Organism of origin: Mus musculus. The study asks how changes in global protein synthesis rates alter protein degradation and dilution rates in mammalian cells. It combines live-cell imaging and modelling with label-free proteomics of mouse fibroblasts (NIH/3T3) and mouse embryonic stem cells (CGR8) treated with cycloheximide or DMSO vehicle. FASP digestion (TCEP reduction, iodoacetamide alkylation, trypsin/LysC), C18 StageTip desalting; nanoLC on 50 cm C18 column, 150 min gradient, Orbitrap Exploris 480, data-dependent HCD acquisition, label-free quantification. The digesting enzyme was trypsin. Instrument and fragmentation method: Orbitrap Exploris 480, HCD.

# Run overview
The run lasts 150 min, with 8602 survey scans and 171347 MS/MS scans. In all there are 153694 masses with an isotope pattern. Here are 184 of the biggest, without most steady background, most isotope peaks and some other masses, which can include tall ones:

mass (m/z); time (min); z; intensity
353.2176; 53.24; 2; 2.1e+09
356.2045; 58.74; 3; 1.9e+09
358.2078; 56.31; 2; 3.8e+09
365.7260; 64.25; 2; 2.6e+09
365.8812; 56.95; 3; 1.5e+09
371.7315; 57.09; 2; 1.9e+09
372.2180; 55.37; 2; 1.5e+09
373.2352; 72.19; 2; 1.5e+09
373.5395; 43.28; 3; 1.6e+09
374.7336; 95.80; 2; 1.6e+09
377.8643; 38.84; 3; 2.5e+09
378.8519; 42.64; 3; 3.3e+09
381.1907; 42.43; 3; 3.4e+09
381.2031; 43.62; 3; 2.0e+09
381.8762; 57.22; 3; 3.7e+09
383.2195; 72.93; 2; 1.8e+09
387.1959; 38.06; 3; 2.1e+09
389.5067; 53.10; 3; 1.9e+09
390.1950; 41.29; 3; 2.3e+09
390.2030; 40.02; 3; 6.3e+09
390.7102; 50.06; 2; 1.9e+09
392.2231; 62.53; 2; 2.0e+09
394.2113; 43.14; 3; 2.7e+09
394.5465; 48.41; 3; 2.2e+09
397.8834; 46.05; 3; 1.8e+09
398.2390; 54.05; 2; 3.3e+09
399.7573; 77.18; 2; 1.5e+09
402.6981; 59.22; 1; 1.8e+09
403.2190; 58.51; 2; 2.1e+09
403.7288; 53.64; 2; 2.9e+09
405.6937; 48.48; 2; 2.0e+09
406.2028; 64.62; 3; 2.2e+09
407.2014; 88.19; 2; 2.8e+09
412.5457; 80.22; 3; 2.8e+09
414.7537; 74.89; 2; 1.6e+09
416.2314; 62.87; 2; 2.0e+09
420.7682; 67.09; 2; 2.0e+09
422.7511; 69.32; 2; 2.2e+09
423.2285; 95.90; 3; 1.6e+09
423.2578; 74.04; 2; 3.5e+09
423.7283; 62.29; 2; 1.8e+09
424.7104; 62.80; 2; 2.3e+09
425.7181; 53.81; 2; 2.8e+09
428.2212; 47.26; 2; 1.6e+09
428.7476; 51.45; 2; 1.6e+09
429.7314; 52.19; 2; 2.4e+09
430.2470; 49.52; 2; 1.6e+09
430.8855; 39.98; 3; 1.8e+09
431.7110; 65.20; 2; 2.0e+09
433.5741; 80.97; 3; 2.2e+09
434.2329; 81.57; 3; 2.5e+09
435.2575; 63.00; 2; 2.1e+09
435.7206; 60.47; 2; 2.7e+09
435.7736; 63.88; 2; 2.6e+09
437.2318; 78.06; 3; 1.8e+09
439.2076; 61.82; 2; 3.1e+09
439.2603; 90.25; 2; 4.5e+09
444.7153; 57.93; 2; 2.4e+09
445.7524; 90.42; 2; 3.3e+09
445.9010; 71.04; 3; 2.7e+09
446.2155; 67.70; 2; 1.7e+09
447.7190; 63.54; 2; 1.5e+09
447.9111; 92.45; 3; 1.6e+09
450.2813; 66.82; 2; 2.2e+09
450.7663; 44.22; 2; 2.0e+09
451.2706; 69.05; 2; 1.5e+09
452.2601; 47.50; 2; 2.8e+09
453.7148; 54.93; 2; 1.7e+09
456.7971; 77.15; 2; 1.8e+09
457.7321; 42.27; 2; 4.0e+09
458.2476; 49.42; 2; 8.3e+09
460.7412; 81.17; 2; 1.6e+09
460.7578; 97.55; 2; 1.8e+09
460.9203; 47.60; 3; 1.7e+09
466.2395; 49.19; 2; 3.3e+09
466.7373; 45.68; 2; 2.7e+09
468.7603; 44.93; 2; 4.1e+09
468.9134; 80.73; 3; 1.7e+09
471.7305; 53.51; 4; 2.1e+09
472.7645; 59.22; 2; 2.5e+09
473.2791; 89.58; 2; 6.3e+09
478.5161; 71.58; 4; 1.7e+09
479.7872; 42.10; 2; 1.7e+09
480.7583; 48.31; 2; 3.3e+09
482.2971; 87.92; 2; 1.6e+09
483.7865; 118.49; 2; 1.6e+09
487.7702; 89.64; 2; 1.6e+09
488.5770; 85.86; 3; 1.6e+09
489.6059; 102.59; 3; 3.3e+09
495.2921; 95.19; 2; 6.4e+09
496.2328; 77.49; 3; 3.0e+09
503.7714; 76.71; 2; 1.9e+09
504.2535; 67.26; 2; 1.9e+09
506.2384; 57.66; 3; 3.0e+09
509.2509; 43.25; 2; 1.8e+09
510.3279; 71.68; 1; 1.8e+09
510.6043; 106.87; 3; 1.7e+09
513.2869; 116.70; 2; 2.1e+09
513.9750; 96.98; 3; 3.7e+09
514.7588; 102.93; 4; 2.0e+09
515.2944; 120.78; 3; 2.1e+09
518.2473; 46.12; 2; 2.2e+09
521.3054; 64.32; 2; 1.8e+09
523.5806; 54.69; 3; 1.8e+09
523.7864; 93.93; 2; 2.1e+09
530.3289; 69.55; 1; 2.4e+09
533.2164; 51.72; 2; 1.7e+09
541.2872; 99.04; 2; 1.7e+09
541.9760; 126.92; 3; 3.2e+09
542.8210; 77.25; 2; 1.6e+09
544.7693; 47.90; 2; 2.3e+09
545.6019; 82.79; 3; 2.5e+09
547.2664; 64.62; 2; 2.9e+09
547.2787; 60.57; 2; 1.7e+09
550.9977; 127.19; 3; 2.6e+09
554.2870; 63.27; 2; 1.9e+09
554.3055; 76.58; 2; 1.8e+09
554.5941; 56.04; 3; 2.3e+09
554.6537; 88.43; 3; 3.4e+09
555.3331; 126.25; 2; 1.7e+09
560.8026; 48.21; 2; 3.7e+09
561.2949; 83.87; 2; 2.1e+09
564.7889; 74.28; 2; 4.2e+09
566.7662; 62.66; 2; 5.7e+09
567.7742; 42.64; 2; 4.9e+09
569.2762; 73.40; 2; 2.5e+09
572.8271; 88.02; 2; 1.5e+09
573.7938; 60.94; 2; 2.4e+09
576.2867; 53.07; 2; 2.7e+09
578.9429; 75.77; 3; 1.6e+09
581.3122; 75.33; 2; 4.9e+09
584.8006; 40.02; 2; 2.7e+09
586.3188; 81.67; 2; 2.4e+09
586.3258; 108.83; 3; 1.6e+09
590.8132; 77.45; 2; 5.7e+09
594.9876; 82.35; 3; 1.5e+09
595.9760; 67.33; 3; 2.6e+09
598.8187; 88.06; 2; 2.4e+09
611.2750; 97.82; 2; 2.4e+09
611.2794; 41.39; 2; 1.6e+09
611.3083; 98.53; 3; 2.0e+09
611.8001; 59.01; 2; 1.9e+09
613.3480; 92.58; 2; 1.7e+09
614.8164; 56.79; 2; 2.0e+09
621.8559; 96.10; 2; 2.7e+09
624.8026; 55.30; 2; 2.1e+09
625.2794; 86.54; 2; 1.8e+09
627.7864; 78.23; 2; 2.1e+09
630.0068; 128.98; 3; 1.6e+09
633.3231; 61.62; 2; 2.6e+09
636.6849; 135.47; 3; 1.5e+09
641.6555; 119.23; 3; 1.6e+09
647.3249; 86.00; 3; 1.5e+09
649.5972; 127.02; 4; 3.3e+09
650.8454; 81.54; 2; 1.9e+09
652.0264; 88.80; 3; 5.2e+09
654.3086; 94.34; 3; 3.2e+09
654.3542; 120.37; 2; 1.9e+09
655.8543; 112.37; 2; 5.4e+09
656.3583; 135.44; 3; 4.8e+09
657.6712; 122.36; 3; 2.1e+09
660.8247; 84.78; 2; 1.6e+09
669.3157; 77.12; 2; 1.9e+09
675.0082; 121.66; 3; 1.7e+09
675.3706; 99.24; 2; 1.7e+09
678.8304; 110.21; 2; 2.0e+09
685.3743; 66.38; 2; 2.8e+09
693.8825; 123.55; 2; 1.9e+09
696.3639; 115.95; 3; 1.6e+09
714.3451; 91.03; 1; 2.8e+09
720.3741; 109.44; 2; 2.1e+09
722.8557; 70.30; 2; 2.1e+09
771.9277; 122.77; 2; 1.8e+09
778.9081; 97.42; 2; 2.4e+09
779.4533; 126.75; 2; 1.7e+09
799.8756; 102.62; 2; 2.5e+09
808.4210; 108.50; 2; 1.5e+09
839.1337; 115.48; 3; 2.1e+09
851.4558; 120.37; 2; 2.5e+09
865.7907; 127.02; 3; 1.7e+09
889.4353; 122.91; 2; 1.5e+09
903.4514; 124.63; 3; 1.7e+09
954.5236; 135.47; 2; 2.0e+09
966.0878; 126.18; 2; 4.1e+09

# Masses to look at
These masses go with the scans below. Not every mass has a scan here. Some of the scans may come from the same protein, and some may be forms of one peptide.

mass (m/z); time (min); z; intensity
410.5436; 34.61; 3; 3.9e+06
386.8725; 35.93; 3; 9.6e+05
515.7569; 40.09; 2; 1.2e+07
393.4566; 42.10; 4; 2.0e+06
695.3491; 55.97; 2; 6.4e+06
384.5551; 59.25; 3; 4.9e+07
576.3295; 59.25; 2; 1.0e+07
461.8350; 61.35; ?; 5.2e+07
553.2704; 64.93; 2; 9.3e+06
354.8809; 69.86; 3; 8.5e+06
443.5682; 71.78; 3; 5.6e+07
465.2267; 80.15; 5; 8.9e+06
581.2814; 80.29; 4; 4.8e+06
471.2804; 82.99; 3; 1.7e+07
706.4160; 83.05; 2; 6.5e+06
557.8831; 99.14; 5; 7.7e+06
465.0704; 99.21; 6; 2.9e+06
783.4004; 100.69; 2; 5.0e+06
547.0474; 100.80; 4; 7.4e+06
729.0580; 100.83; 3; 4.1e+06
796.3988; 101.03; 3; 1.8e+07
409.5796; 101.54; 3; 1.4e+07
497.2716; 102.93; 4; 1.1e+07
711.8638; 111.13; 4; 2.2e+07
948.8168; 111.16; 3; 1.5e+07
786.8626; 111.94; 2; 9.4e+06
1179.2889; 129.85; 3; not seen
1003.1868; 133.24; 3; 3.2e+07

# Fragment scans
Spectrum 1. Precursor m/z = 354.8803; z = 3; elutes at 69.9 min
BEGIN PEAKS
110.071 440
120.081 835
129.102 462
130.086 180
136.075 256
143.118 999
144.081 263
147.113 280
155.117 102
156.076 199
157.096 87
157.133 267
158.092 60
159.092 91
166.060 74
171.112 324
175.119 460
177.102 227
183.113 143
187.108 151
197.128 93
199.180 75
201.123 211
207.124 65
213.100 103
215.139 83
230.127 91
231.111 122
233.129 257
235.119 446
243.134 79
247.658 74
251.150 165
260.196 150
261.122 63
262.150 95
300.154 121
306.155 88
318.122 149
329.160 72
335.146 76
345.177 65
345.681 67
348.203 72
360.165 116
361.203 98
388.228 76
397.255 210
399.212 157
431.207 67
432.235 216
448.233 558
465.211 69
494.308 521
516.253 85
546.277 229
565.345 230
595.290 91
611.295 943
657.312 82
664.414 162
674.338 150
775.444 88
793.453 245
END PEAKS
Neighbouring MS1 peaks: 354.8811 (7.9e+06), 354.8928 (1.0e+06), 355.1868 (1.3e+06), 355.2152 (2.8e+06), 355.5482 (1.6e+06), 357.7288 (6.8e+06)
Peak identities: {"110.071": "immonium H", "129.102": "a2", "130.086": "y1-NH3", "147.113": "y1", "157.096": "b2", "247.658": "y4++", "260.196": "y2", "300.154": "int(GIE)", "306.155": "int(APH)", "348.203": "int(PHL)", "388.228": "y7-H2O++", "397.255": "y3", "494.308": "y4", "565.345": "y5", "664.414": "y6", "775.444": "y7-H2O", "793.453": "y7"}
Sequence: VGIEVAPHLK (99%)
Source protein: VPS35 endosomal protein-sorting factor-like (Vps35l, Q8BWQ6)

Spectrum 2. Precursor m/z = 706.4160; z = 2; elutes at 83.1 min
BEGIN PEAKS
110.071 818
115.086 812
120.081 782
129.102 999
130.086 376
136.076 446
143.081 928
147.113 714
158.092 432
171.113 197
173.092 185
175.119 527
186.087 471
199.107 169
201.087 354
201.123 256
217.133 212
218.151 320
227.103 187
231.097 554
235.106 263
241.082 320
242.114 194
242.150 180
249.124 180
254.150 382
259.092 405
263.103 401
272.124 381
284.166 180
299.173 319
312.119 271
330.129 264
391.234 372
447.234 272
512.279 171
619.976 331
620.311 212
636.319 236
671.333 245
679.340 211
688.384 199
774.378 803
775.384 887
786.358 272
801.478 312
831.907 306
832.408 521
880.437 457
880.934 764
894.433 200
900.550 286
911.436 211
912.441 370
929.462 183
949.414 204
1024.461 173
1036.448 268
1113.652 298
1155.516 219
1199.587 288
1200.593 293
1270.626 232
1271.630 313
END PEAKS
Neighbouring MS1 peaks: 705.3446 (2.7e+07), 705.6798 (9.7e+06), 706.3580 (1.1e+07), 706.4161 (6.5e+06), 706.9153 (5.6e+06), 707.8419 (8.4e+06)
Peak identities: {"129.102": "y1-H2O", "130.086": "y1-NH3", "147.113": "y1", "158.092": "a2", "186.087": "b2", "201.123": "y2-NH3", "218.151": "y2", "299.173": "b3", "512.279": "b5", "801.478": "y7", "900.550": "y8", "1113.652": "y10"}
Sequence: NALNVVKNDLIAK (99%)
Source protein: C-Jun-amino-terminal kinase-interacting protein 4 (Spag9, Q58A65) (or a close relative)

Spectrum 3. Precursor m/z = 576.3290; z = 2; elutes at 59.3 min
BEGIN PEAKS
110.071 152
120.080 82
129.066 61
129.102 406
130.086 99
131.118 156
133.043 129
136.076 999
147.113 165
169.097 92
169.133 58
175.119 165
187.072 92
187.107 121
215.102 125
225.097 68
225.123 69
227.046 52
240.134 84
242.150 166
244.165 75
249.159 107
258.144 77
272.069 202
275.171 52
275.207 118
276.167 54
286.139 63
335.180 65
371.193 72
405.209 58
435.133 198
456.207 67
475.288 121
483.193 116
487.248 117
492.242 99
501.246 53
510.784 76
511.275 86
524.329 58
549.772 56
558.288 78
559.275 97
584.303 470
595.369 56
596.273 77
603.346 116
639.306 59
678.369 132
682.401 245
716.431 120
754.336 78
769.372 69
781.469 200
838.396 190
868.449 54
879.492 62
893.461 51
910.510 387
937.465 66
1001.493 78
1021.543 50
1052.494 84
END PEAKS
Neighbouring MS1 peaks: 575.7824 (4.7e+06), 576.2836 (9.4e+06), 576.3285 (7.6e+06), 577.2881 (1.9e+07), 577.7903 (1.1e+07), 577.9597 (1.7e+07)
Peak identities: {"110.071": "immonium H", "175.119": "y1", "225.123": "b2-NH3", "240.134": "int(VSA-H2O)", "242.150": "b2", "258.144": "int(VSA)", "371.193": "b3", "510.784": "y9-H2O++", "511.275": "y9-NH3++", "524.329": "y4", "595.369": "y5", "682.401": "y6", "781.469": "y7", "910.510": "y8", "1021.543": "y9-NH3"}
Sequence: LQEVSAHLVR (99%)
Source protein: Armadillo repeat-containing protein 6 (Armc6, Q8BNU0)
Likely also present: SHSGNISC(cam)MDFSSNGK (3+, m/z 576.57): y1 147.113, b2 225.097, y4 405.209, b5 483.193, y5 492.242, y6 639.306, y7 754.336

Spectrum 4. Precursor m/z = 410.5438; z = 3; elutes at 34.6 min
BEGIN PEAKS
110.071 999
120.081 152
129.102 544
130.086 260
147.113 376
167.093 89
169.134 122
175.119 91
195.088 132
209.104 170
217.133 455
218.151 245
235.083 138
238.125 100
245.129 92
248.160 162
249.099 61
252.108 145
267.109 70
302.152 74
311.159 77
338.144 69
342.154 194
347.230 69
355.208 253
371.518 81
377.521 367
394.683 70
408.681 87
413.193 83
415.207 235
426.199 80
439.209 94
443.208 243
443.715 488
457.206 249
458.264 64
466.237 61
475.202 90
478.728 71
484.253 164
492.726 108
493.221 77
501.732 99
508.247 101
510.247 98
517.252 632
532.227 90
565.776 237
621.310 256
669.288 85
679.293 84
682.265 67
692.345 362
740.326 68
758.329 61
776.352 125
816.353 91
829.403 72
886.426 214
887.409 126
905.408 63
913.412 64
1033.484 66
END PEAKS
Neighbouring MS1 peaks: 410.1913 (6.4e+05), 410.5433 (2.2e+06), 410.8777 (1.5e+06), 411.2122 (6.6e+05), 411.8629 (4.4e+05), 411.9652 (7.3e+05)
Peak identities: {"110.071": "immonium H", "120.081": "immonium F", "129.102": "y1-H2O", "130.086": "y1-NH3", "147.113": "y1", "167.093": "int(GH-CO)", "169.134": "a2", "195.088": "int(GH)", "209.104": "int(HA)", "217.133": "int(PF-CO)", "218.151": "y2", "245.129": "int(PF)", "249.099": "int(HE-H2O)", "267.109": "int(HE)", "302.152": "y5-H2O++", "311.159": "y5++", "338.144": "int(AHE)", "342.154": "int(FGH)", "355.208": "y3", "377.521": "y10+++", "413.193": "int(FGHA)", "415.207": "y7++", "439.209": "int(PFGH)", "443.715": "y8++", "466.237": "y4-H2O", "475.202": "int(HAHE)", "484.253": "y4", "508.247": "y9-H2O++", "510.247": "int(PFGHA)", "517.252": "y9++", "565.776": "y10++", "621.310": "y5", "692.345": "y6", "829.403": "y7", "886.426": "y8", "1033.484": "y9"}
Sequence: VPFGHAHEHAK (99%)
Source protein: Armadillo repeat-containing protein 6 (Armc6, Q8BNU0)

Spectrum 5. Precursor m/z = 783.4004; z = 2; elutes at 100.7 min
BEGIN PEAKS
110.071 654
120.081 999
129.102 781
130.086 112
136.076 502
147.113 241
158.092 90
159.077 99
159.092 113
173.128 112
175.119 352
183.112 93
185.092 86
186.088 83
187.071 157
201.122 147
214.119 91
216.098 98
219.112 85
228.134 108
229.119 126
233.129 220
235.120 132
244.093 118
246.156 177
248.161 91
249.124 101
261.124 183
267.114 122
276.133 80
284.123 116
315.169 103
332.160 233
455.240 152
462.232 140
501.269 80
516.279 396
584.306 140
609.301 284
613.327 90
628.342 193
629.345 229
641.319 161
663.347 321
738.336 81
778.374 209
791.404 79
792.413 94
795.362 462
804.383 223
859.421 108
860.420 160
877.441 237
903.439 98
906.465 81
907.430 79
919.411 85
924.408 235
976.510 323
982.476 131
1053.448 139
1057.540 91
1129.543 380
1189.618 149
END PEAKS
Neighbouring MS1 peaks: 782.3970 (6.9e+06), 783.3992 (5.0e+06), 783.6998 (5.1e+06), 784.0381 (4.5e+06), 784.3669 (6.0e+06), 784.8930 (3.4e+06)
Peak identities: {"120.081": "immonium F", "129.102": "y1-H2O", "130.086": "y1-NH3", "147.113": "y1", "201.122": "y2-NH3", "214.119": "int(GGV)", "216.098": "int(TGG)", "276.133": "b3", "315.169": "int(TGGV)", "516.279": "y5", "663.347": "y6", "778.374": "y7", "860.420": "y8-NH3", "877.441": "y8", "976.510": "y9", "1189.618": "y12"}
Sequence: AGFTGGVVVDFPNSAK (99%)
Source protein: 18S rRNA (guanine-N(7))-methyltransferase (Bud23, Q9CY21)

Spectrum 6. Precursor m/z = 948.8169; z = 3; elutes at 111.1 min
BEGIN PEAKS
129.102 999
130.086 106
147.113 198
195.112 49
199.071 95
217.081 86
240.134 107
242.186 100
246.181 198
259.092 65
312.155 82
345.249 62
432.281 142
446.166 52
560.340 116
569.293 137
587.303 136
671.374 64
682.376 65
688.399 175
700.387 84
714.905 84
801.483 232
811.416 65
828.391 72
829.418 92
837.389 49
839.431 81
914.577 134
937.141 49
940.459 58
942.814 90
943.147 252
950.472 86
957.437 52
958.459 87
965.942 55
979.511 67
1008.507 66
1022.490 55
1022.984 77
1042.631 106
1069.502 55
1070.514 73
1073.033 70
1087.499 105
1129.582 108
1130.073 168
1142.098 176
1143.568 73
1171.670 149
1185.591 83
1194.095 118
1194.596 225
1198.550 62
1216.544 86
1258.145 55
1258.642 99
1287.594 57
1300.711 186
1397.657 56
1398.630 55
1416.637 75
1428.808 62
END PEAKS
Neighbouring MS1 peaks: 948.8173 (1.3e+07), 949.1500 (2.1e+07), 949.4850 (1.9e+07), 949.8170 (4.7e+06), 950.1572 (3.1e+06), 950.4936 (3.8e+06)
Peak identities: {"129.102": "y1-H2O", "130.086": "y1-NH3", "147.113": "y1", "199.071": "b2-H2O", "217.081": "b2", "242.186": "int(LK)", "246.181": "y2", "259.092": "int(EE)", "312.155": "b3-H2O", "345.249": "y3", "432.281": "y4", "560.340": "y5", "569.293": "b5-H2O", "587.303": "b5", "671.374": "y6-NH3", "682.376": "b6-H2O", "688.399": "y6", "700.387": "b6", "714.905": "y12++", "801.483": "y7", "811.416": "b7-H2O", "828.391": "b14-H2O++", "837.389": "b14++", "914.577": "y8", "940.459": "b8-H2O", "942.814": "precursor-H2O+++", "943.147": "precursor-NH3+++", "957.437": "b16-NH3++", "965.942": "b16++", "1008.507": "y17++", "1022.490": "b17++", "1022.984": "b17++ iso1", "1042.631": "y9", "1069.502": "b9-H2O", "1070.514": "b18-NH3++", "1073.033": "y18++", "1129.582": "y19++", "1171.670": "y10", "1185.591": "y20-NH3++", "1194.095": "y20++", "1194.596": "y20++ iso1", "1198.550": "b10-H2O", "1216.544": "b10", "1258.145": "y21++", "1258.642": "y21++ iso1", "1287.594": "b11", "1300.711": "y11", "1398.630": "b12-H2O", "1416.637": "b12", "1428.808": "y12"}
Sequence: ESLKELEEEEAEKEEQLLQQSVVK (99%)
Source protein: Phosducin-like protein 3 (Pdcl3, Q8BVF2)

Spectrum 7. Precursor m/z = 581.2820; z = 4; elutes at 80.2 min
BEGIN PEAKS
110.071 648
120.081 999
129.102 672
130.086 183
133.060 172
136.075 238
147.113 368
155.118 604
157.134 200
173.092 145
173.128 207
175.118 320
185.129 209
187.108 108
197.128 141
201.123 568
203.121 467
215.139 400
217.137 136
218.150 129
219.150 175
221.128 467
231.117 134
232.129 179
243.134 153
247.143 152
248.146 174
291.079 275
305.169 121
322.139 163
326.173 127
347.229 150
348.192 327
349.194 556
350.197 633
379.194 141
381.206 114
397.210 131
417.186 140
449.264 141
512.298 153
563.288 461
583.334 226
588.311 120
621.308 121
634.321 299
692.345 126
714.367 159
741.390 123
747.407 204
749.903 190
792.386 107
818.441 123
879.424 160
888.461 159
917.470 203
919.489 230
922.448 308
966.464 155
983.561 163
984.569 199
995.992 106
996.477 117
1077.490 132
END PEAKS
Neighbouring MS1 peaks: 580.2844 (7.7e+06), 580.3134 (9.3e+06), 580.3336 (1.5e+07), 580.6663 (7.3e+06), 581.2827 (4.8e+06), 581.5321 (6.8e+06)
Relative to scan 4, the neutral mass is about 1092.49 Da heavier. Recurring here: scan 4's y1, y2, y5 and y6.
Peak identities: {"110.071": "immonium H", "120.081": "immonium F", "129.102": "y1-H2O", "130.086": "y1-NH3", "147.113": "y1", "201.123": "y2-NH3", "203.121": "a2", "218.150": "y2", "231.117": "b2", "621.308": "y5", "692.345": "y6", "741.390": "y13-NH3++", "749.903": "y13++", "922.448": "y16++", "995.992": "y17++"}
Sequence: VMTFDDDIRVPFGHAHEHAK (90%)
Source protein: Armadillo repeat-containing protein 6 (Armc6, Q8BNU0)

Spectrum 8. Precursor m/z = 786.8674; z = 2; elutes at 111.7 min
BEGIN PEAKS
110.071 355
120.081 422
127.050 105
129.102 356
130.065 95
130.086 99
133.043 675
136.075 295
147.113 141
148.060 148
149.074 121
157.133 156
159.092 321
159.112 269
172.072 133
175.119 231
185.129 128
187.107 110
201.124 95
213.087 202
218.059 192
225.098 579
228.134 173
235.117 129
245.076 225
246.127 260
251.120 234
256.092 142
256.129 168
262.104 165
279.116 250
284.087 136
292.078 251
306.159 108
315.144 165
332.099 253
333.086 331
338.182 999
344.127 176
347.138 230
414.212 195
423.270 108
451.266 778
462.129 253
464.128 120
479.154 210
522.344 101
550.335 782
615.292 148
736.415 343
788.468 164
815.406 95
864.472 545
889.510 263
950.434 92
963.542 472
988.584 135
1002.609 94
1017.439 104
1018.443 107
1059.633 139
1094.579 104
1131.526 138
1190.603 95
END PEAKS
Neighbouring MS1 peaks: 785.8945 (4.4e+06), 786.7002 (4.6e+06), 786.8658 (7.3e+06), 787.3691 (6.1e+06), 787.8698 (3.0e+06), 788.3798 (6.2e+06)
Peak identities: {"110.071": "immonium H", "133.043": "immonium C(cam)", "148.060": "y1", "159.092": "immonium W", "172.072": "int(GN)", "218.059": "int(C(cam)G)", "225.098": "b2", "228.134": "int(QV)", "245.076": "y2-NH3", "262.104": "y2", "292.078": "int(MC(cam))", "315.144": "int(WQ)", "332.099": "int(C(cam)GN)", "338.182": "b3", "414.212": "int(VWQ)", "423.270": "a4", "451.266": "b4", "462.129": "y4-NH3", "479.154": "y4", "522.344": "a5", "550.335": "b5", "736.415": "b6", "864.472": "b7", "963.542": "b8", "1094.579": "b9"}
Sequence: SHLIVWQVMC(cam)GNE (99%)
Source protein: C-Jun-amino-terminal kinase-interacting protein 4 (Spag9, Q58A65)

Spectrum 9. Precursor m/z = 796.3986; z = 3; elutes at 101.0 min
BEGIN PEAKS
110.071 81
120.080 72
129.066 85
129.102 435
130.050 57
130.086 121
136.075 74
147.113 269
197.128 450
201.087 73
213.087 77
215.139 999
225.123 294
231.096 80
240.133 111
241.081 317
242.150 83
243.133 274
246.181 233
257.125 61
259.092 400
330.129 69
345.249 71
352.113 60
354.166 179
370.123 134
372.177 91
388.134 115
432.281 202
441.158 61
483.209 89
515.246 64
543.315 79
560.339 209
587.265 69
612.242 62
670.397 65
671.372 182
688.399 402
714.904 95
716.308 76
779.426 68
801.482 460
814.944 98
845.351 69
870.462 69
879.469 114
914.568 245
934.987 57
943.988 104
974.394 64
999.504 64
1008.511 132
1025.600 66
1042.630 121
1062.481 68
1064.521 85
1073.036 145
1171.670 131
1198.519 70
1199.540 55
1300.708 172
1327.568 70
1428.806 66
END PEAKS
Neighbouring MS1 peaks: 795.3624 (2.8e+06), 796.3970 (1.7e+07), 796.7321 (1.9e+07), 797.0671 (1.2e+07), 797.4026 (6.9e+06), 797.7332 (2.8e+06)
Against scan 6, the neutral mass is about 457.25 Da lighter. Recurring here: scan 6's y8, y9, y10, y11, y12, y12++, y17++ and y18++. Moved by the same mass: that scan's b6 to 243.133 (b2 here).
Peak identities: {"129.102": "y1-H2O", "130.086": "y1-NH3", "147.113": "y1", "201.087": "int(EA)", "215.139": "a2", "225.123": "b2-H2O", "231.096": "int(EE-CO)", "241.081": "int(EE-H2O)", "242.150": "int(QL)", "243.133": "b2", "246.181": "y2", "257.125": "int(QQ)", "259.092": "int(EE)", "330.129": "int(EEA)", "345.249": "y3", "354.166": "b3-H2O", "370.123": "int(EEE-H2O)", "372.177": "b3", "388.134": "int(EEE)", "432.281": "y4", "483.209": "b4-H2O", "515.246": "int(KEEQ)", "543.315": "y5-NH3", "560.339": "y5", "671.372": "y6-NH3", "688.399": "y6", "714.904": "y12++", "779.426": "y13++", "801.482": "y7", "814.944": "y14++", "870.462": "y15-H2O++", "879.469": "y15++", "914.568": "y8", "934.987": "y16-H2O++", "943.988": "y16++", "999.504": "y17-H2O++", "1008.511": "y17++", "1025.600": "y9-NH3", "1042.630": "y9", "1064.521": "y18-NH3++", "1073.036": "y18++", "1171.670": "y10", "1198.519": "b10-H2O", "1300.708": "y11", "1428.806": "y12"}
Sequence: ELEEEEAEKEEQLLQQSVVK (99%)
Source protein: Phosducin-like protein 3 (Pdcl3, Q8BVF2)

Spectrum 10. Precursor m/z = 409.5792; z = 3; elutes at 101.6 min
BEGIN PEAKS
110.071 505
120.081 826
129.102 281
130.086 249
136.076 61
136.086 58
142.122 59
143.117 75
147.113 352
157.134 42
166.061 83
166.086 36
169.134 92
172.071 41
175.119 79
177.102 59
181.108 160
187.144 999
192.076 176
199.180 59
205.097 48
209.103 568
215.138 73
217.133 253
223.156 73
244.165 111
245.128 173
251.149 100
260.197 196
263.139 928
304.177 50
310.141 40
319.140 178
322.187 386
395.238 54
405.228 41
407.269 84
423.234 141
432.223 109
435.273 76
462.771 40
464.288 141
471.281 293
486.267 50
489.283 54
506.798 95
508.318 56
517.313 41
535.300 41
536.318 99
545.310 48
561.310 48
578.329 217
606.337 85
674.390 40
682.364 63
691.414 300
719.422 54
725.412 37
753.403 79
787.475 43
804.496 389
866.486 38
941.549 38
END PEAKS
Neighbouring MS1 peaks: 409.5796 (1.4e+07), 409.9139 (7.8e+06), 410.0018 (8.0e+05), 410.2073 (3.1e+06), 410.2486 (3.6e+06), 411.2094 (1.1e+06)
Peak identities: {"110.071": "immonium H", "120.081": "immonium F", "129.102": "y1-H2O", "130.086": "y1-NH3", "147.113": "y1", "172.071": "int(NG)", "177.102": "int(GF-CO)", "181.108": "int(AH-CO)", "187.144": "a2", "205.097": "int(GF)", "209.103": "int(AH)", "215.138": "b2", "223.156": "int(HL-CO)", "251.149": "int(HL)", "260.197": "y2", "319.140": "int(NGF)", "322.187": "int(LAH)", "395.238": "a4", "405.228": "b4-H2O", "407.269": "y3", "423.234": "b4", "432.223": "int(INGF)", "435.273": "int(LAHL)", "462.771": "y8-NH3++", "464.288": "y4", "471.281": "y8++", "506.798": "y9++", "536.318": "b5", "578.329": "y5", "674.390": "y6-NH3", "691.414": "y6", "787.475": "y7-NH3", "804.496": "y7", "941.549": "y8"}
Sequence: TLAHLINGFIK (99%)
Source protein: VPS35 endosomal protein-sorting factor-like (Vps35l, Q8BWQ6)

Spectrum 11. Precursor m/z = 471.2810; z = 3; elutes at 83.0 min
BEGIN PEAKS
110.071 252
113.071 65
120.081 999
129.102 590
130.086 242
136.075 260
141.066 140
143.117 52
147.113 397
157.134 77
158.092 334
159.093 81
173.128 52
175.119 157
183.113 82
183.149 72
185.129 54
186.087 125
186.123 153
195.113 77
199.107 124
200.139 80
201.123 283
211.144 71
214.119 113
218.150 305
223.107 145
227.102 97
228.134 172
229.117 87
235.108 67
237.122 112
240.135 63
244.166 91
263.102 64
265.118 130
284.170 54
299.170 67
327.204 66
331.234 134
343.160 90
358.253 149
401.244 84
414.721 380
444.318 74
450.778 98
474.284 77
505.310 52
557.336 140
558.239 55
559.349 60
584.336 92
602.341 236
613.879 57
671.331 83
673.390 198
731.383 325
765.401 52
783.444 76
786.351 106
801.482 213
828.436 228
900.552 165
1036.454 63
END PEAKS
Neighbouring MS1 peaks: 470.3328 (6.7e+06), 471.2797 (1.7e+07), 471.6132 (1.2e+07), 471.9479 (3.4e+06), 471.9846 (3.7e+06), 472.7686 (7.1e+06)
Same neutral mass as scan 2, at another charge and at about the same time. Shared peaks include scan 2's b2, b3, y1, y2, y7 and y8.
Peak identities: {"129.102": "y1-H2O", "130.086": "y1-NH3", "147.113": "y1", "158.092": "a2", "186.087": "b2", "200.139": "y2-H2O", "201.123": "y2-NH3", "218.150": "y2", "299.170": "b3", "327.204": "int(LNV)", "331.234": "y3", "343.160": "int(NDL)", "401.244": "y7++", "444.318": "y4", "450.778": "y8++", "557.336": "y10++", "559.349": "y5", "613.879": "y11++", "673.390": "y6", "801.482": "y7", "900.552": "y8"}
Sequence: NALNVVKNDLIAK (99%)
Source protein: C-Jun-amino-terminal kinase-interacting protein 4 (Spag9, Q58A65) (or a close relative)

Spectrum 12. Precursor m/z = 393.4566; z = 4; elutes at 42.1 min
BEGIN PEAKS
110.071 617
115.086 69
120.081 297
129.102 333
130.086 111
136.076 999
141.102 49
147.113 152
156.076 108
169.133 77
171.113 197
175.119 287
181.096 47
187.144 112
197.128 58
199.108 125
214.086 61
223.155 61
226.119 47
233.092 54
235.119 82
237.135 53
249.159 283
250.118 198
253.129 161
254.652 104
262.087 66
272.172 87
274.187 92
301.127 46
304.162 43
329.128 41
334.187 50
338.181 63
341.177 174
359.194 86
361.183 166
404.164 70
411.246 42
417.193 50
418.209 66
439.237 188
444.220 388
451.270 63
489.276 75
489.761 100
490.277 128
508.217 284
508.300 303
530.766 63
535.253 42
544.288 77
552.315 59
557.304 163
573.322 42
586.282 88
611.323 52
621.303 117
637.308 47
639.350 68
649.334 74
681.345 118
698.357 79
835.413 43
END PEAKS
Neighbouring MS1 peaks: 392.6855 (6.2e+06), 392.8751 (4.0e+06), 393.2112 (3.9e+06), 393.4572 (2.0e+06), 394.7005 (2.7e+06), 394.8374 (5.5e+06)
Peak identities: {"110.071": "immonium H", "141.102": "a2", "175.119": "y1", "274.187": "y2", "418.209": "y7++", "530.766": "y9++", "586.282": "y10-NH3++", "611.323": "y5", "698.357": "y6", "835.413": "y7"}
Sequence: APTIQPQHSHEAVR (90%)
Source protein: Protein FAM131B (Fam131b, Q3TY60)

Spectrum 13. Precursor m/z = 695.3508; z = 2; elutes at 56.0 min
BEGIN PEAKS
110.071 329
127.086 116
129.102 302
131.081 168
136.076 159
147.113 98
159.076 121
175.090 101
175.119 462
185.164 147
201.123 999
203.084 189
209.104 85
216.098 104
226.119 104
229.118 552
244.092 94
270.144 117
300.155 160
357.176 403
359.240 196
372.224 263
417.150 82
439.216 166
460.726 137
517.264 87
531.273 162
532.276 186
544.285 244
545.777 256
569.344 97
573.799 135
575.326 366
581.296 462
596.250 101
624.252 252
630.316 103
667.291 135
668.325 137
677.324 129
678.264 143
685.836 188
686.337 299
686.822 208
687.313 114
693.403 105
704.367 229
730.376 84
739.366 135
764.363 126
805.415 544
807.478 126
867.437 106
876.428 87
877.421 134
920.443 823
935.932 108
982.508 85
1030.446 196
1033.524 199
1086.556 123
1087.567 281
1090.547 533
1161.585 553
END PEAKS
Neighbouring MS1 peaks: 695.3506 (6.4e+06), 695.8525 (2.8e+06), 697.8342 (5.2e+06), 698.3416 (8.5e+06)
Peak identities: {"175.119": "y1", "201.123": "a2", "229.118": "b2", "300.155": "b3", "357.176": "b4", "460.726": "y8++", "517.264": "y9++", "545.777": "y10++", "575.326": "y5", "581.296": "y11++", "668.325": "b7-H2O", "686.337": "b7", "704.367": "y6", "805.415": "y7", "920.443": "y8", "1033.524": "y9", "1090.547": "y10", "1161.585": "y11"}
Sequence: DIAGLDTEGSKQR (99%)
Source protein: C-Jun-amino-terminal kinase-interacting protein 4 (Spag9, Q58A65)

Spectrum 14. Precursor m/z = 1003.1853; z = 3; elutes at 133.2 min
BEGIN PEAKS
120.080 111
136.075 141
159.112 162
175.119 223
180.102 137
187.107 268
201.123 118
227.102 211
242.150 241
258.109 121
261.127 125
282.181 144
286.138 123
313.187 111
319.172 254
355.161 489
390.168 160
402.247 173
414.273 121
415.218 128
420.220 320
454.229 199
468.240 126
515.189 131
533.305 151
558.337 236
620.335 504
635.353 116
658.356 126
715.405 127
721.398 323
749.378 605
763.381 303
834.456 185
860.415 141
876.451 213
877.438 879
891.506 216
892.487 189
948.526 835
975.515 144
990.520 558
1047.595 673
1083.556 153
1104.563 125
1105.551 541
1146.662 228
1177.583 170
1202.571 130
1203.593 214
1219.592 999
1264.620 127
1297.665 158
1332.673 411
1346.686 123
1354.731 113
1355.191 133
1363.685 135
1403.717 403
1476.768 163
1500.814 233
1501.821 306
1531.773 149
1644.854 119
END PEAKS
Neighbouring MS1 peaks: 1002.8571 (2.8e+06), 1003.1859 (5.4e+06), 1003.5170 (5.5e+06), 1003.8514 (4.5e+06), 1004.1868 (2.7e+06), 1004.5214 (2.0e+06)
Peak identities: {"159.112": "a2", "175.119": "y1", "187.107": "b2", "201.123": "int(SL)", "227.102": "int(EP)", "242.150": "int(LQ)", "258.109": "int(QE)", "282.181": "b3-H2O", "286.138": "int(LDG)", "313.187": "int(LQA)", "319.172": "y3", "355.161": "int(QEP)", "415.218": "b4", "420.220": "y4", "454.229": "b5-H2O", "533.305": "y5", "620.335": "y6", "635.353": "int(PTHSVL)", "749.378": "y7", "860.415": "y8-NH3", "877.438": "y8", "990.520": "y9", "1083.556": "y20++", "1105.551": "y10", "1177.583": "b11", "1202.571": "y11-NH3", "1203.593": "y22-NH3++", "1219.592": "y11", "1264.620": "b12", "1332.673": "y12", "1363.685": "b13", "1403.717": "y13", "1476.768": "b14", "1531.773": "y14", "1644.854": "y15"}
Sequence: VSLDGLQEPTHSVLQALNDLQESLTGSR (99%)
Source protein: Armadillo repeat-containing protein 6 (Armc6, Q8BNU0)
Likely also present: LM(ox)EPIYLVEIQC(cam)PEQVVGGIYGVLNR (3+, m/z 1002.52): b2 261.127, b3 390.168, y3 402.247, y5 558.337, y6 721.398, b7 876.451, y8 891.506, y9 948.526, b8 975.515, y10 1047.595, b9 1104.563, y11 1146.662, y14 1500.814

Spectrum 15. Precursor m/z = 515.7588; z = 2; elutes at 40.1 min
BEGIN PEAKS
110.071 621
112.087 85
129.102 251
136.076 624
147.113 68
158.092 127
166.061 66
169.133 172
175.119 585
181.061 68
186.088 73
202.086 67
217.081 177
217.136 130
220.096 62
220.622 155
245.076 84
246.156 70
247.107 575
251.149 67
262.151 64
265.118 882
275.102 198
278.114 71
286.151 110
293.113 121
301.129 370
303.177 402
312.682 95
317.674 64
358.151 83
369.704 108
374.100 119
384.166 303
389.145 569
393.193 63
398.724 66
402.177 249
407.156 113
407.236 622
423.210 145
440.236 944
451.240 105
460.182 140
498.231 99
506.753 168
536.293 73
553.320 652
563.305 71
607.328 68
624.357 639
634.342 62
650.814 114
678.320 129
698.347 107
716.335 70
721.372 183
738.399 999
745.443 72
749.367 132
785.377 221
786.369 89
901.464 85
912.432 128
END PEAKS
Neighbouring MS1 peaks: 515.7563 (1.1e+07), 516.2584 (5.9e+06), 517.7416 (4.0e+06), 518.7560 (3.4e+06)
Peak identities: {"110.071": "immonium H", "112.087": "immonium R-NH3", "136.076": "immonium Y", "158.092": "y1-NH3", "175.119": "y1", "186.088": "int(NA)", "251.149": "int(LH)", "265.118": "a2", "275.102": "b2-H2O", "278.114": "int(YN)", "286.151": "y2-NH3", "293.113": "b2", "303.177": "y2", "312.682": "y5++", "369.704": "y6++", "389.145": "b3-H2O", "407.156": "b3", "423.210": "y3-NH3", "440.236": "y3", "451.240": "y7++", "460.182": "b4-H2O", "506.753": "precursor-H2O++", "536.293": "y4-NH3", "553.320": "y4", "607.328": "y5-NH3", "624.357": "y5", "721.372": "y6-NH3", "738.399": "y6", "901.464": "y7"}
Sequence: EYNALHQR (99%)
Source protein: C-Jun-amino-terminal kinase-interacting protein 4 (Spag9, Q58A65) (or a close relative)

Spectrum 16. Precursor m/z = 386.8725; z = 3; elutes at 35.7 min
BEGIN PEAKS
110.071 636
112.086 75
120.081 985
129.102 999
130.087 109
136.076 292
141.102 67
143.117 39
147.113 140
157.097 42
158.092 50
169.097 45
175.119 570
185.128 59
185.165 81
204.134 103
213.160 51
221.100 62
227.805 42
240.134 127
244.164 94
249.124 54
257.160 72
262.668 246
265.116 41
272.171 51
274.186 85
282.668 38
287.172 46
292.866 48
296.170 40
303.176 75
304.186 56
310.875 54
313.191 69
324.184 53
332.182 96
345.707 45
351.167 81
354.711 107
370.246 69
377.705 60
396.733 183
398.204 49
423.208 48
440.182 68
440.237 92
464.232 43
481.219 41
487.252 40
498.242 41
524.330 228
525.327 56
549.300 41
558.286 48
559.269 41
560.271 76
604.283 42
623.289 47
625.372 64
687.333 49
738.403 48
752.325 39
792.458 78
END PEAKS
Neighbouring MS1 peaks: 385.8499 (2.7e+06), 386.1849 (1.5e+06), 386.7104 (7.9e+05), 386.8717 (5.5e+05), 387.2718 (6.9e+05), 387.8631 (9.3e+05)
Compared with scan 15, this peptide measures about 128.09 Da heavier. Shared peaks include scan 15's y1, y2, y3 and y6.
Peak identities: {"110.071": "immonium H", "112.086": "immonium R-NH3", "136.076": "immonium Y", "158.092": "y1-NH3", "175.119": "y1", "240.134": "b2-H2O", "303.176": "y2", "423.208": "y3-NH3", "440.237": "y3", "738.403": "y6"}
Sequence: KEYNALHQR (99%)
Source protein: C-Jun-amino-terminal kinase-interacting protein 4 (Spag9, Q58A65) (or a close relative)

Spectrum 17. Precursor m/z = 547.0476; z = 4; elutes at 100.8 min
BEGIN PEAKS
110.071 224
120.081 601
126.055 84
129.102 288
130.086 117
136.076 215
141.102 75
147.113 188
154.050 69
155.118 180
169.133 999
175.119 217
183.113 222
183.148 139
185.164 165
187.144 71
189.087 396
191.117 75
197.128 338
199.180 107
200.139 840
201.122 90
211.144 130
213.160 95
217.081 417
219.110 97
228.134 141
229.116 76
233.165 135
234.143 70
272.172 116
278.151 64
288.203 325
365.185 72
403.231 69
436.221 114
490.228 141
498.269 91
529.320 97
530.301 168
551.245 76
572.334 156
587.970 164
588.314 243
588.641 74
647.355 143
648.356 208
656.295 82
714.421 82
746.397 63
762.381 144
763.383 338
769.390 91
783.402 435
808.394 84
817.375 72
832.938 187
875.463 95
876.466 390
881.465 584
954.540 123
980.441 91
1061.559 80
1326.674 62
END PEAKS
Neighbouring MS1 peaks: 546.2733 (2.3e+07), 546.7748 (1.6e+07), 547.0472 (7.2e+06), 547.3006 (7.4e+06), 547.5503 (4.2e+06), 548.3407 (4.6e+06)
Peak identities: {"129.102": "y1-H2O", "130.086": "y1-NH3", "136.076": "immonium Y", "147.113": "y1", "200.139": "a2", "228.134": "b2", "278.151": "y2", "365.185": "y3", "436.221": "y4", "551.245": "y5", "587.970": "y15+++", "783.402": "y13++", "808.394": "y7", "832.938": "y14++", "881.465": "y15++"}
Sequence: NLPVPVYLRPLDEKDASMK (99%)
Source protein: C-Jun-amino-terminal kinase-interacting protein 4 (Spag9, Q58A65)
Likely also present: SELDMLDIR (2+, m/z 546.27): y1 175.119, b2 217.081, y2 288.203, y3 403.231, y5 647.355, y6 762.381, y7 875.463

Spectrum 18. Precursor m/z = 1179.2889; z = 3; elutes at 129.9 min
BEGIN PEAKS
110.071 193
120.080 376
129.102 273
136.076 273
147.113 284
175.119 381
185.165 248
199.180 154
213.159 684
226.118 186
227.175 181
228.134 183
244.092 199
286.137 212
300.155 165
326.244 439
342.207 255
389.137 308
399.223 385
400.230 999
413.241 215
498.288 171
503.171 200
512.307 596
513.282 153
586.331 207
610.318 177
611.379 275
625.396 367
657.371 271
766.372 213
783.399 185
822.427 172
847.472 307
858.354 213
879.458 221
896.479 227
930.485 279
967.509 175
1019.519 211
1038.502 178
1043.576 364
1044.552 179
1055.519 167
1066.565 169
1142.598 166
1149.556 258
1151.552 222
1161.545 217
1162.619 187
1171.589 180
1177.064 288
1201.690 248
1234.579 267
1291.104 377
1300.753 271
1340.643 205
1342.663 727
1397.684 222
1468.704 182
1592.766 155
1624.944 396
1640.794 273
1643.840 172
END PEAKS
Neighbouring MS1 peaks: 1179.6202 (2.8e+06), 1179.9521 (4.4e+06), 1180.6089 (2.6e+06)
Peak identities: {"110.071": "immonium H", "120.080": "immonium F", "175.119": "y1", "185.165": "a2", "213.159": "b2", "226.118": "int(PGA)", "286.137": "int(DAV)", "300.155": "int(IDA)", "326.244": "b3", "399.223": "int(IDAV)", "400.230": "y4", "413.241": "int(IIDA)", "513.282": "y10-H2O++", "586.331": "y6", "610.318": "int(PGNILD)", "625.396": "b6", "657.371": "y7", "930.485": "y9", "1043.576": "y10", "1342.663": "y25++", "1397.684": "y26-H2O++", "1640.794": "y15"}
Sequence: VIIIDAVQPGNILDSFTVC(cam)NSHVLC(cam)IASVPGAR (90%)
Source protein: C-Jun-amino-terminal kinase-interacting protein 4 (Spag9, Q58A65)

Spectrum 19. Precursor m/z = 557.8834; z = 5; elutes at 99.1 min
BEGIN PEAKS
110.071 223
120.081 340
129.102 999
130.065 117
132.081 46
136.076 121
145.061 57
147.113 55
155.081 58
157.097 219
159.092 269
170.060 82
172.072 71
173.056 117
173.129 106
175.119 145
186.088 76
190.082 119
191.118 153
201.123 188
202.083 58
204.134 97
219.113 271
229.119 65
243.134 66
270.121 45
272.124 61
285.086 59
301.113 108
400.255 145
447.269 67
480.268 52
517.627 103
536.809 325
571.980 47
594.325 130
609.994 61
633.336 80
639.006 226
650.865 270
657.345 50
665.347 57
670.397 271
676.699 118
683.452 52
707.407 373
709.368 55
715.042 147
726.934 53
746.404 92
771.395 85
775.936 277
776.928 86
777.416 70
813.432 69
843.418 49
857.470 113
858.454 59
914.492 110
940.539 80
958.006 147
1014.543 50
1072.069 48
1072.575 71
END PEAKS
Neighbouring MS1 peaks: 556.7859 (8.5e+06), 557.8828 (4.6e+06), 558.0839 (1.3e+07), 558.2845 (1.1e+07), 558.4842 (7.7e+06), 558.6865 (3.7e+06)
Peak identities: {"110.071": "immonium H", "129.102": "a2", "136.076": "immonium Y", "145.061": "int(DG-CO)", "157.097": "b2", "159.092": "immonium W", "173.056": "int(DG)", "173.129": "int(LS-CO)", "175.119": "y1", "186.088": "int(GQ)", "201.123": "int(LS)", "202.083": "int(SN)", "229.119": "int(DL)", "272.124": "b3", "301.113": "int(DGQ)", "480.268": "y8++", "517.627": "y13+++", "536.809": "y9++", "571.980": "y14+++", "594.325": "y10++", "609.994": "y15+++", "639.006": "y16+++", "650.865": "y11++", "676.699": "y17+++", "707.407": "y12++", "715.042": "y18+++", "746.404": "y6", "775.936": "y13++", "857.470": "y14++", "914.492": "y15++", "958.006": "y16++", "1014.543": "y17++", "1072.069": "y18++", "1072.575": "y18++ iso1"}
Sequence: GVDGQWDLSNYHLLDLGRPHHSIR (99%)
Source protein: C-Jun-amino-terminal kinase-interacting protein 4 (Spag9, Q58A65)

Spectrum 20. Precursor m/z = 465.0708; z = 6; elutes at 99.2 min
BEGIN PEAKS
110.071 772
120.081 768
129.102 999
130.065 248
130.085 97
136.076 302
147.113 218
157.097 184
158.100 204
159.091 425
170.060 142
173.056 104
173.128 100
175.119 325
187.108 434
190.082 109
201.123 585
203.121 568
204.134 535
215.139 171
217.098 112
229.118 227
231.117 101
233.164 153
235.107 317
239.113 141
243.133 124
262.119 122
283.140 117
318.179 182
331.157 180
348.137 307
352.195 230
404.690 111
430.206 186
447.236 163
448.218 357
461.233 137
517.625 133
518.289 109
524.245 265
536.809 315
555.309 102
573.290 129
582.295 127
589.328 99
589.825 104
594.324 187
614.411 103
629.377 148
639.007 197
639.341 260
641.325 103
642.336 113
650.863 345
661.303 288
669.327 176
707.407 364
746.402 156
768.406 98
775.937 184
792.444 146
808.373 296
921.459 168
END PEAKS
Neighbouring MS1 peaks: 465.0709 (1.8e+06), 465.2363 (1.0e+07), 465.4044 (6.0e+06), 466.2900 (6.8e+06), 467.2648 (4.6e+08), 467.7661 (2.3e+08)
The same neutral mass as scan 19, in a different charge state and at about the same time. Shared peaks include scan 19's y6, y9++, y10++, y11++, y12++, y13++, y13+++ and y16+++.
Peak identities: {"110.071": "immonium H", "129.102": "a2", "136.076": "immonium Y", "157.097": "b2", "159.091": "immonium W", "175.119": "y1", "517.625": "y13+++", "536.809": "y9++", "594.324": "y10++", "639.007": "y16+++", "639.341": "y16+++ iso1", "650.863": "y11++", "707.407": "y12++", "746.402": "y6", "775.937": "y13++"}
Sequence: GVDGQWDLSNYHLLDLGRPHHSIR (90%)
Source protein: C-Jun-amino-terminal kinase-interacting protein 4 (Spag9, Q58A65)

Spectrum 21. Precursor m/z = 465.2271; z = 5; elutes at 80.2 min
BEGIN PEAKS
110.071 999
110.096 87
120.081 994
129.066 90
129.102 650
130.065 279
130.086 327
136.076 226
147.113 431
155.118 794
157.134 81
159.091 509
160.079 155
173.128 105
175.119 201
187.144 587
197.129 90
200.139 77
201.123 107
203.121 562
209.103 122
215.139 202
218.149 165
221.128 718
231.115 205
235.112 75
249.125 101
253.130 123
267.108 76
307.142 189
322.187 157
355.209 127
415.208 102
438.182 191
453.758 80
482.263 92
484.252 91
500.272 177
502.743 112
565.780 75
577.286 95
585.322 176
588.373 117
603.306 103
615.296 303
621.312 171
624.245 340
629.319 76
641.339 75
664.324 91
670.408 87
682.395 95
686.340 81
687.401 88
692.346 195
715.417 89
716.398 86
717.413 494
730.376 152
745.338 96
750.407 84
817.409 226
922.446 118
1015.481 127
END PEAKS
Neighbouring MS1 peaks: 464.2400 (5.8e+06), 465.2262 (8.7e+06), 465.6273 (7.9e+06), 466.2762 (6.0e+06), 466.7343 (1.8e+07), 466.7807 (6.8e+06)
The same neutral mass as scan 7, in a different charge state and at about the same time. The peaks in common include scan 7's b2, y1, y2, y5, y6 and y16++.
Peak identities: {"110.071": "immonium H", "120.081": "immonium F", "129.102": "y1-H2O", "130.086": "y1-NH3", "147.113": "y1", "200.139": "y2-H2O", "201.123": "y2-NH3", "203.121": "a2", "218.149": "y2", "231.115": "b2", "355.209": "y3", "415.208": "y7++", "484.252": "y4", "500.272": "y13+++", "565.780": "y10++", "603.306": "y5-H2O", "615.296": "y16+++", "621.312": "y5", "664.324": "y17+++", "692.346": "y6", "922.446": "y16++", "1015.481": "y9-H2O"}
Sequence: VMTFDDDIRVPFGHAHEHAK (99%)
Source protein: Armadillo repeat-containing protein 6 (Armc6, Q8BNU0)

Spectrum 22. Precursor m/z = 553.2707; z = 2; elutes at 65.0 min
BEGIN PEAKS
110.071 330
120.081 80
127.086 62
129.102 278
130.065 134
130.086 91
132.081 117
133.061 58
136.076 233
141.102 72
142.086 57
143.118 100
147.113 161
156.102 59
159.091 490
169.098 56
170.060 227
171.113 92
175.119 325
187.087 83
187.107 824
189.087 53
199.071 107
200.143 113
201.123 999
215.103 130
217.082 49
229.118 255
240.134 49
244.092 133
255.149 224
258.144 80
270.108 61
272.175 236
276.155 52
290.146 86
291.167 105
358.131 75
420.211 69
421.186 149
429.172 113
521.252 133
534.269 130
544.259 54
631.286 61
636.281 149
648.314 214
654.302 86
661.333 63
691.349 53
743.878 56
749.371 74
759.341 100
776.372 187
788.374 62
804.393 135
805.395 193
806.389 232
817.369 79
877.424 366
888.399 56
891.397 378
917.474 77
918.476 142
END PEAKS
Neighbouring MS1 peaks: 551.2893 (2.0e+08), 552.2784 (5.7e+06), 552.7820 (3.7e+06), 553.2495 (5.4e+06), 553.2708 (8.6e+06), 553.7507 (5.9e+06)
Compared with scan 13, the neutral mass is about 284.16 Da lighter. Recurring here: scan 13's b2. Shifted by that mass: that scan's y5 to 291.167 (y3 here), y6 to 420.211 (y4 here), y7 to 521.252 (y5 here), y8 to 636.281 (y6 here), y9 to 749.371 (y7 here).
Peak identities: {"129.102": "y1-H2O", "130.086": "y1-NH3", "147.113": "y1", "201.123": "a2", "229.118": "b2", "291.167": "y3", "420.211": "y4", "521.252": "y5", "544.259": "precursor-H2O++", "636.281": "y6", "749.371": "y7", "788.374": "y8-H2O", "806.389": "y8", "877.424": "y9"}
Sequence: DIAGLDTEGSK (99%)
Source protein: C-Jun-amino-terminal kinase-interacting protein 4 (Spag9, Q58A65)

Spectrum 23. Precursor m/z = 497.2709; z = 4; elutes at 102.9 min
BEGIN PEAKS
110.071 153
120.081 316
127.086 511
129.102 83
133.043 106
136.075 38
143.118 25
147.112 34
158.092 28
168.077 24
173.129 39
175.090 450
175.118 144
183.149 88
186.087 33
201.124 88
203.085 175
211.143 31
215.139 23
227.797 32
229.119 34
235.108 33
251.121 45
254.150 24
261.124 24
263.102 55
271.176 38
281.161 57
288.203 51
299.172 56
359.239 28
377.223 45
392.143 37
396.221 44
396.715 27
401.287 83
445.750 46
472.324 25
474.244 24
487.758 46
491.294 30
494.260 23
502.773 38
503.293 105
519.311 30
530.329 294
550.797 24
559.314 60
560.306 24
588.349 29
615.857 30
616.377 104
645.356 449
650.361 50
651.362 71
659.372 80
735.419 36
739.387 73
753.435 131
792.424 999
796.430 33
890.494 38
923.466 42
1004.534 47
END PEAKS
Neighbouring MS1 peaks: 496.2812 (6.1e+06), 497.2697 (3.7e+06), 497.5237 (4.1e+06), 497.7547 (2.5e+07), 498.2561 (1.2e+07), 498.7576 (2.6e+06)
Peak identities: {"110.071": "immonium H", "133.043": "immonium C(cam)", "158.092": "a2", "168.077": "b2-H2O", "175.118": "y1", "186.087": "b2", "271.176": "a3", "281.161": "b3-H2O", "299.172": "b3", "359.239": "y3", "377.223": "y7++", "396.221": "b4", "445.750": "y8++", "491.294": "b5-H2O", "494.260": "y9-NH3++", "502.773": "y9++", "503.293": "y5", "550.797": "y10-NH3++", "559.314": "y10++", "615.857": "y11++", "616.377": "y6", "650.361": "y12-H2O++", "659.372": "y12++", "735.419": "y7-H2O", "739.387": "y13++", "753.435": "y7", "890.494": "y8", "1004.534": "y9"}
Sequence: QGIPLC(cam)SLINHHLSGLAR (98%)
Source protein: Phosducin-like protein 3 (Pdcl3, Q8BVF2)
Likely also present: AMFDEILR (2+, m/z 497.75): b2 203.085, y2 288.203, y3 401.287, y4 530.329, y5 645.356, y6 792.424, y7 923.466

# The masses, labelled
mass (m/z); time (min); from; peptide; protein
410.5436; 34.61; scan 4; VPFGHAHEHAK; Armc6
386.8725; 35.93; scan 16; KEYNALHQR; Spag9 (or a close relative)
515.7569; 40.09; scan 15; EYNALHQR; Spag9 (or a close relative)
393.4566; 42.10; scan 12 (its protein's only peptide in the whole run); APTIQPQHSHEAVR; Fam131b (rests on one peptide)
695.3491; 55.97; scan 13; DIAGLDTEGSKQR; Spag9
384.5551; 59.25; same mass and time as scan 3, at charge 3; LQEVSAHLVR; Armc6
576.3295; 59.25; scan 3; LQEVSAHLVR; Armc6
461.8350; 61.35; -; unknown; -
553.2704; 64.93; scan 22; DIAGLDTEGSK; Spag9
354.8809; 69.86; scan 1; VGIEVAPHLK; Vps35l
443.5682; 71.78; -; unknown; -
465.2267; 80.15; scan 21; VMTFDDDIRVPFGHAHEHAK; Armc6
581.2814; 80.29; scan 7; VMTFDDDIRVPFGHAHEHAK; Armc6
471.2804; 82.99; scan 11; NALNVVKNDLIAK; Spag9 (or a close relative)
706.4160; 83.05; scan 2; NALNVVKNDLIAK; Spag9 (or a close relative)
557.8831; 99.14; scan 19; GVDGQWDLSNYHLLDLGRPHHSIR; Spag9
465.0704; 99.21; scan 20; GVDGQWDLSNYHLLDLGRPHHSIR; Spag9
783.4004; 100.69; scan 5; AGFTGGVVVDFPNSAK; Bud23
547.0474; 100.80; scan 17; NLPVPVYLRPLDEKDASMK; Spag9
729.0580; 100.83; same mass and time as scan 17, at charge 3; NLPVPVYLRPLDEKDASMK; Spag9
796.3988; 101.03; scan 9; ELEEEEAEKEEQLLQQSVVK; Pdcl3
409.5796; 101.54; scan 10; TLAHLINGFIK; Vps35l
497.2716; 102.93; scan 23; QGIPLC(cam)SLINHHLSGLAR; Pdcl3
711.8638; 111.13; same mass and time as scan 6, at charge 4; ESLKELEEEEAEKEEQLLQQSVVK; Pdcl3
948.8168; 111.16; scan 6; ESLKELEEEEAEKEEQLLQQSVVK; Pdcl3
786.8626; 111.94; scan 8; SHLIVWQVMC(cam)GNE; Spag9
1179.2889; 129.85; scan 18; VIIIDAVQPGNILDSFTVC(cam)NSHVLC(cam)IASVPGAR; Spag9
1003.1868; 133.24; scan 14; VSLDGLQEPTHSVLQALNDLQESLTGSR; Armc6

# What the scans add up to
- Scans 1 and 10: 2 peptides of VPS35 endosomal protein-sorting factor-like (Vps35l, Q8BWQ6). These scans cover residues 342-351 and 632-642 of its 963 residues.
- Scans 2, 8, 11, 13, 15, 16, 17, 18, 19, 20 and 22: 9 peptides of C-Jun-amino-terminal kinase-interacting protein 4 (Spag9, Q58A65). These scans cover residues 154-162, 425-437, 668-686, 715-727, 770-802, 1028-1051 and 1309-1321 of its 1321 residues. 3 of the peptides could also come from a close relative.
- Scans 3, 4, 7, 14 and 21: 4 peptides of Armadillo repeat-containing protein 6 (Armc6, Q8BNU0). These scans cover residues 54-91 and 223-242 of its 468 residues.
- Scans 6, 9 and 23: 3 peptides of Phosducin-like protein 3 (Pdcl3, Q8BVF2). These scans cover residues 24-47 and 123-140 of its 240 residues.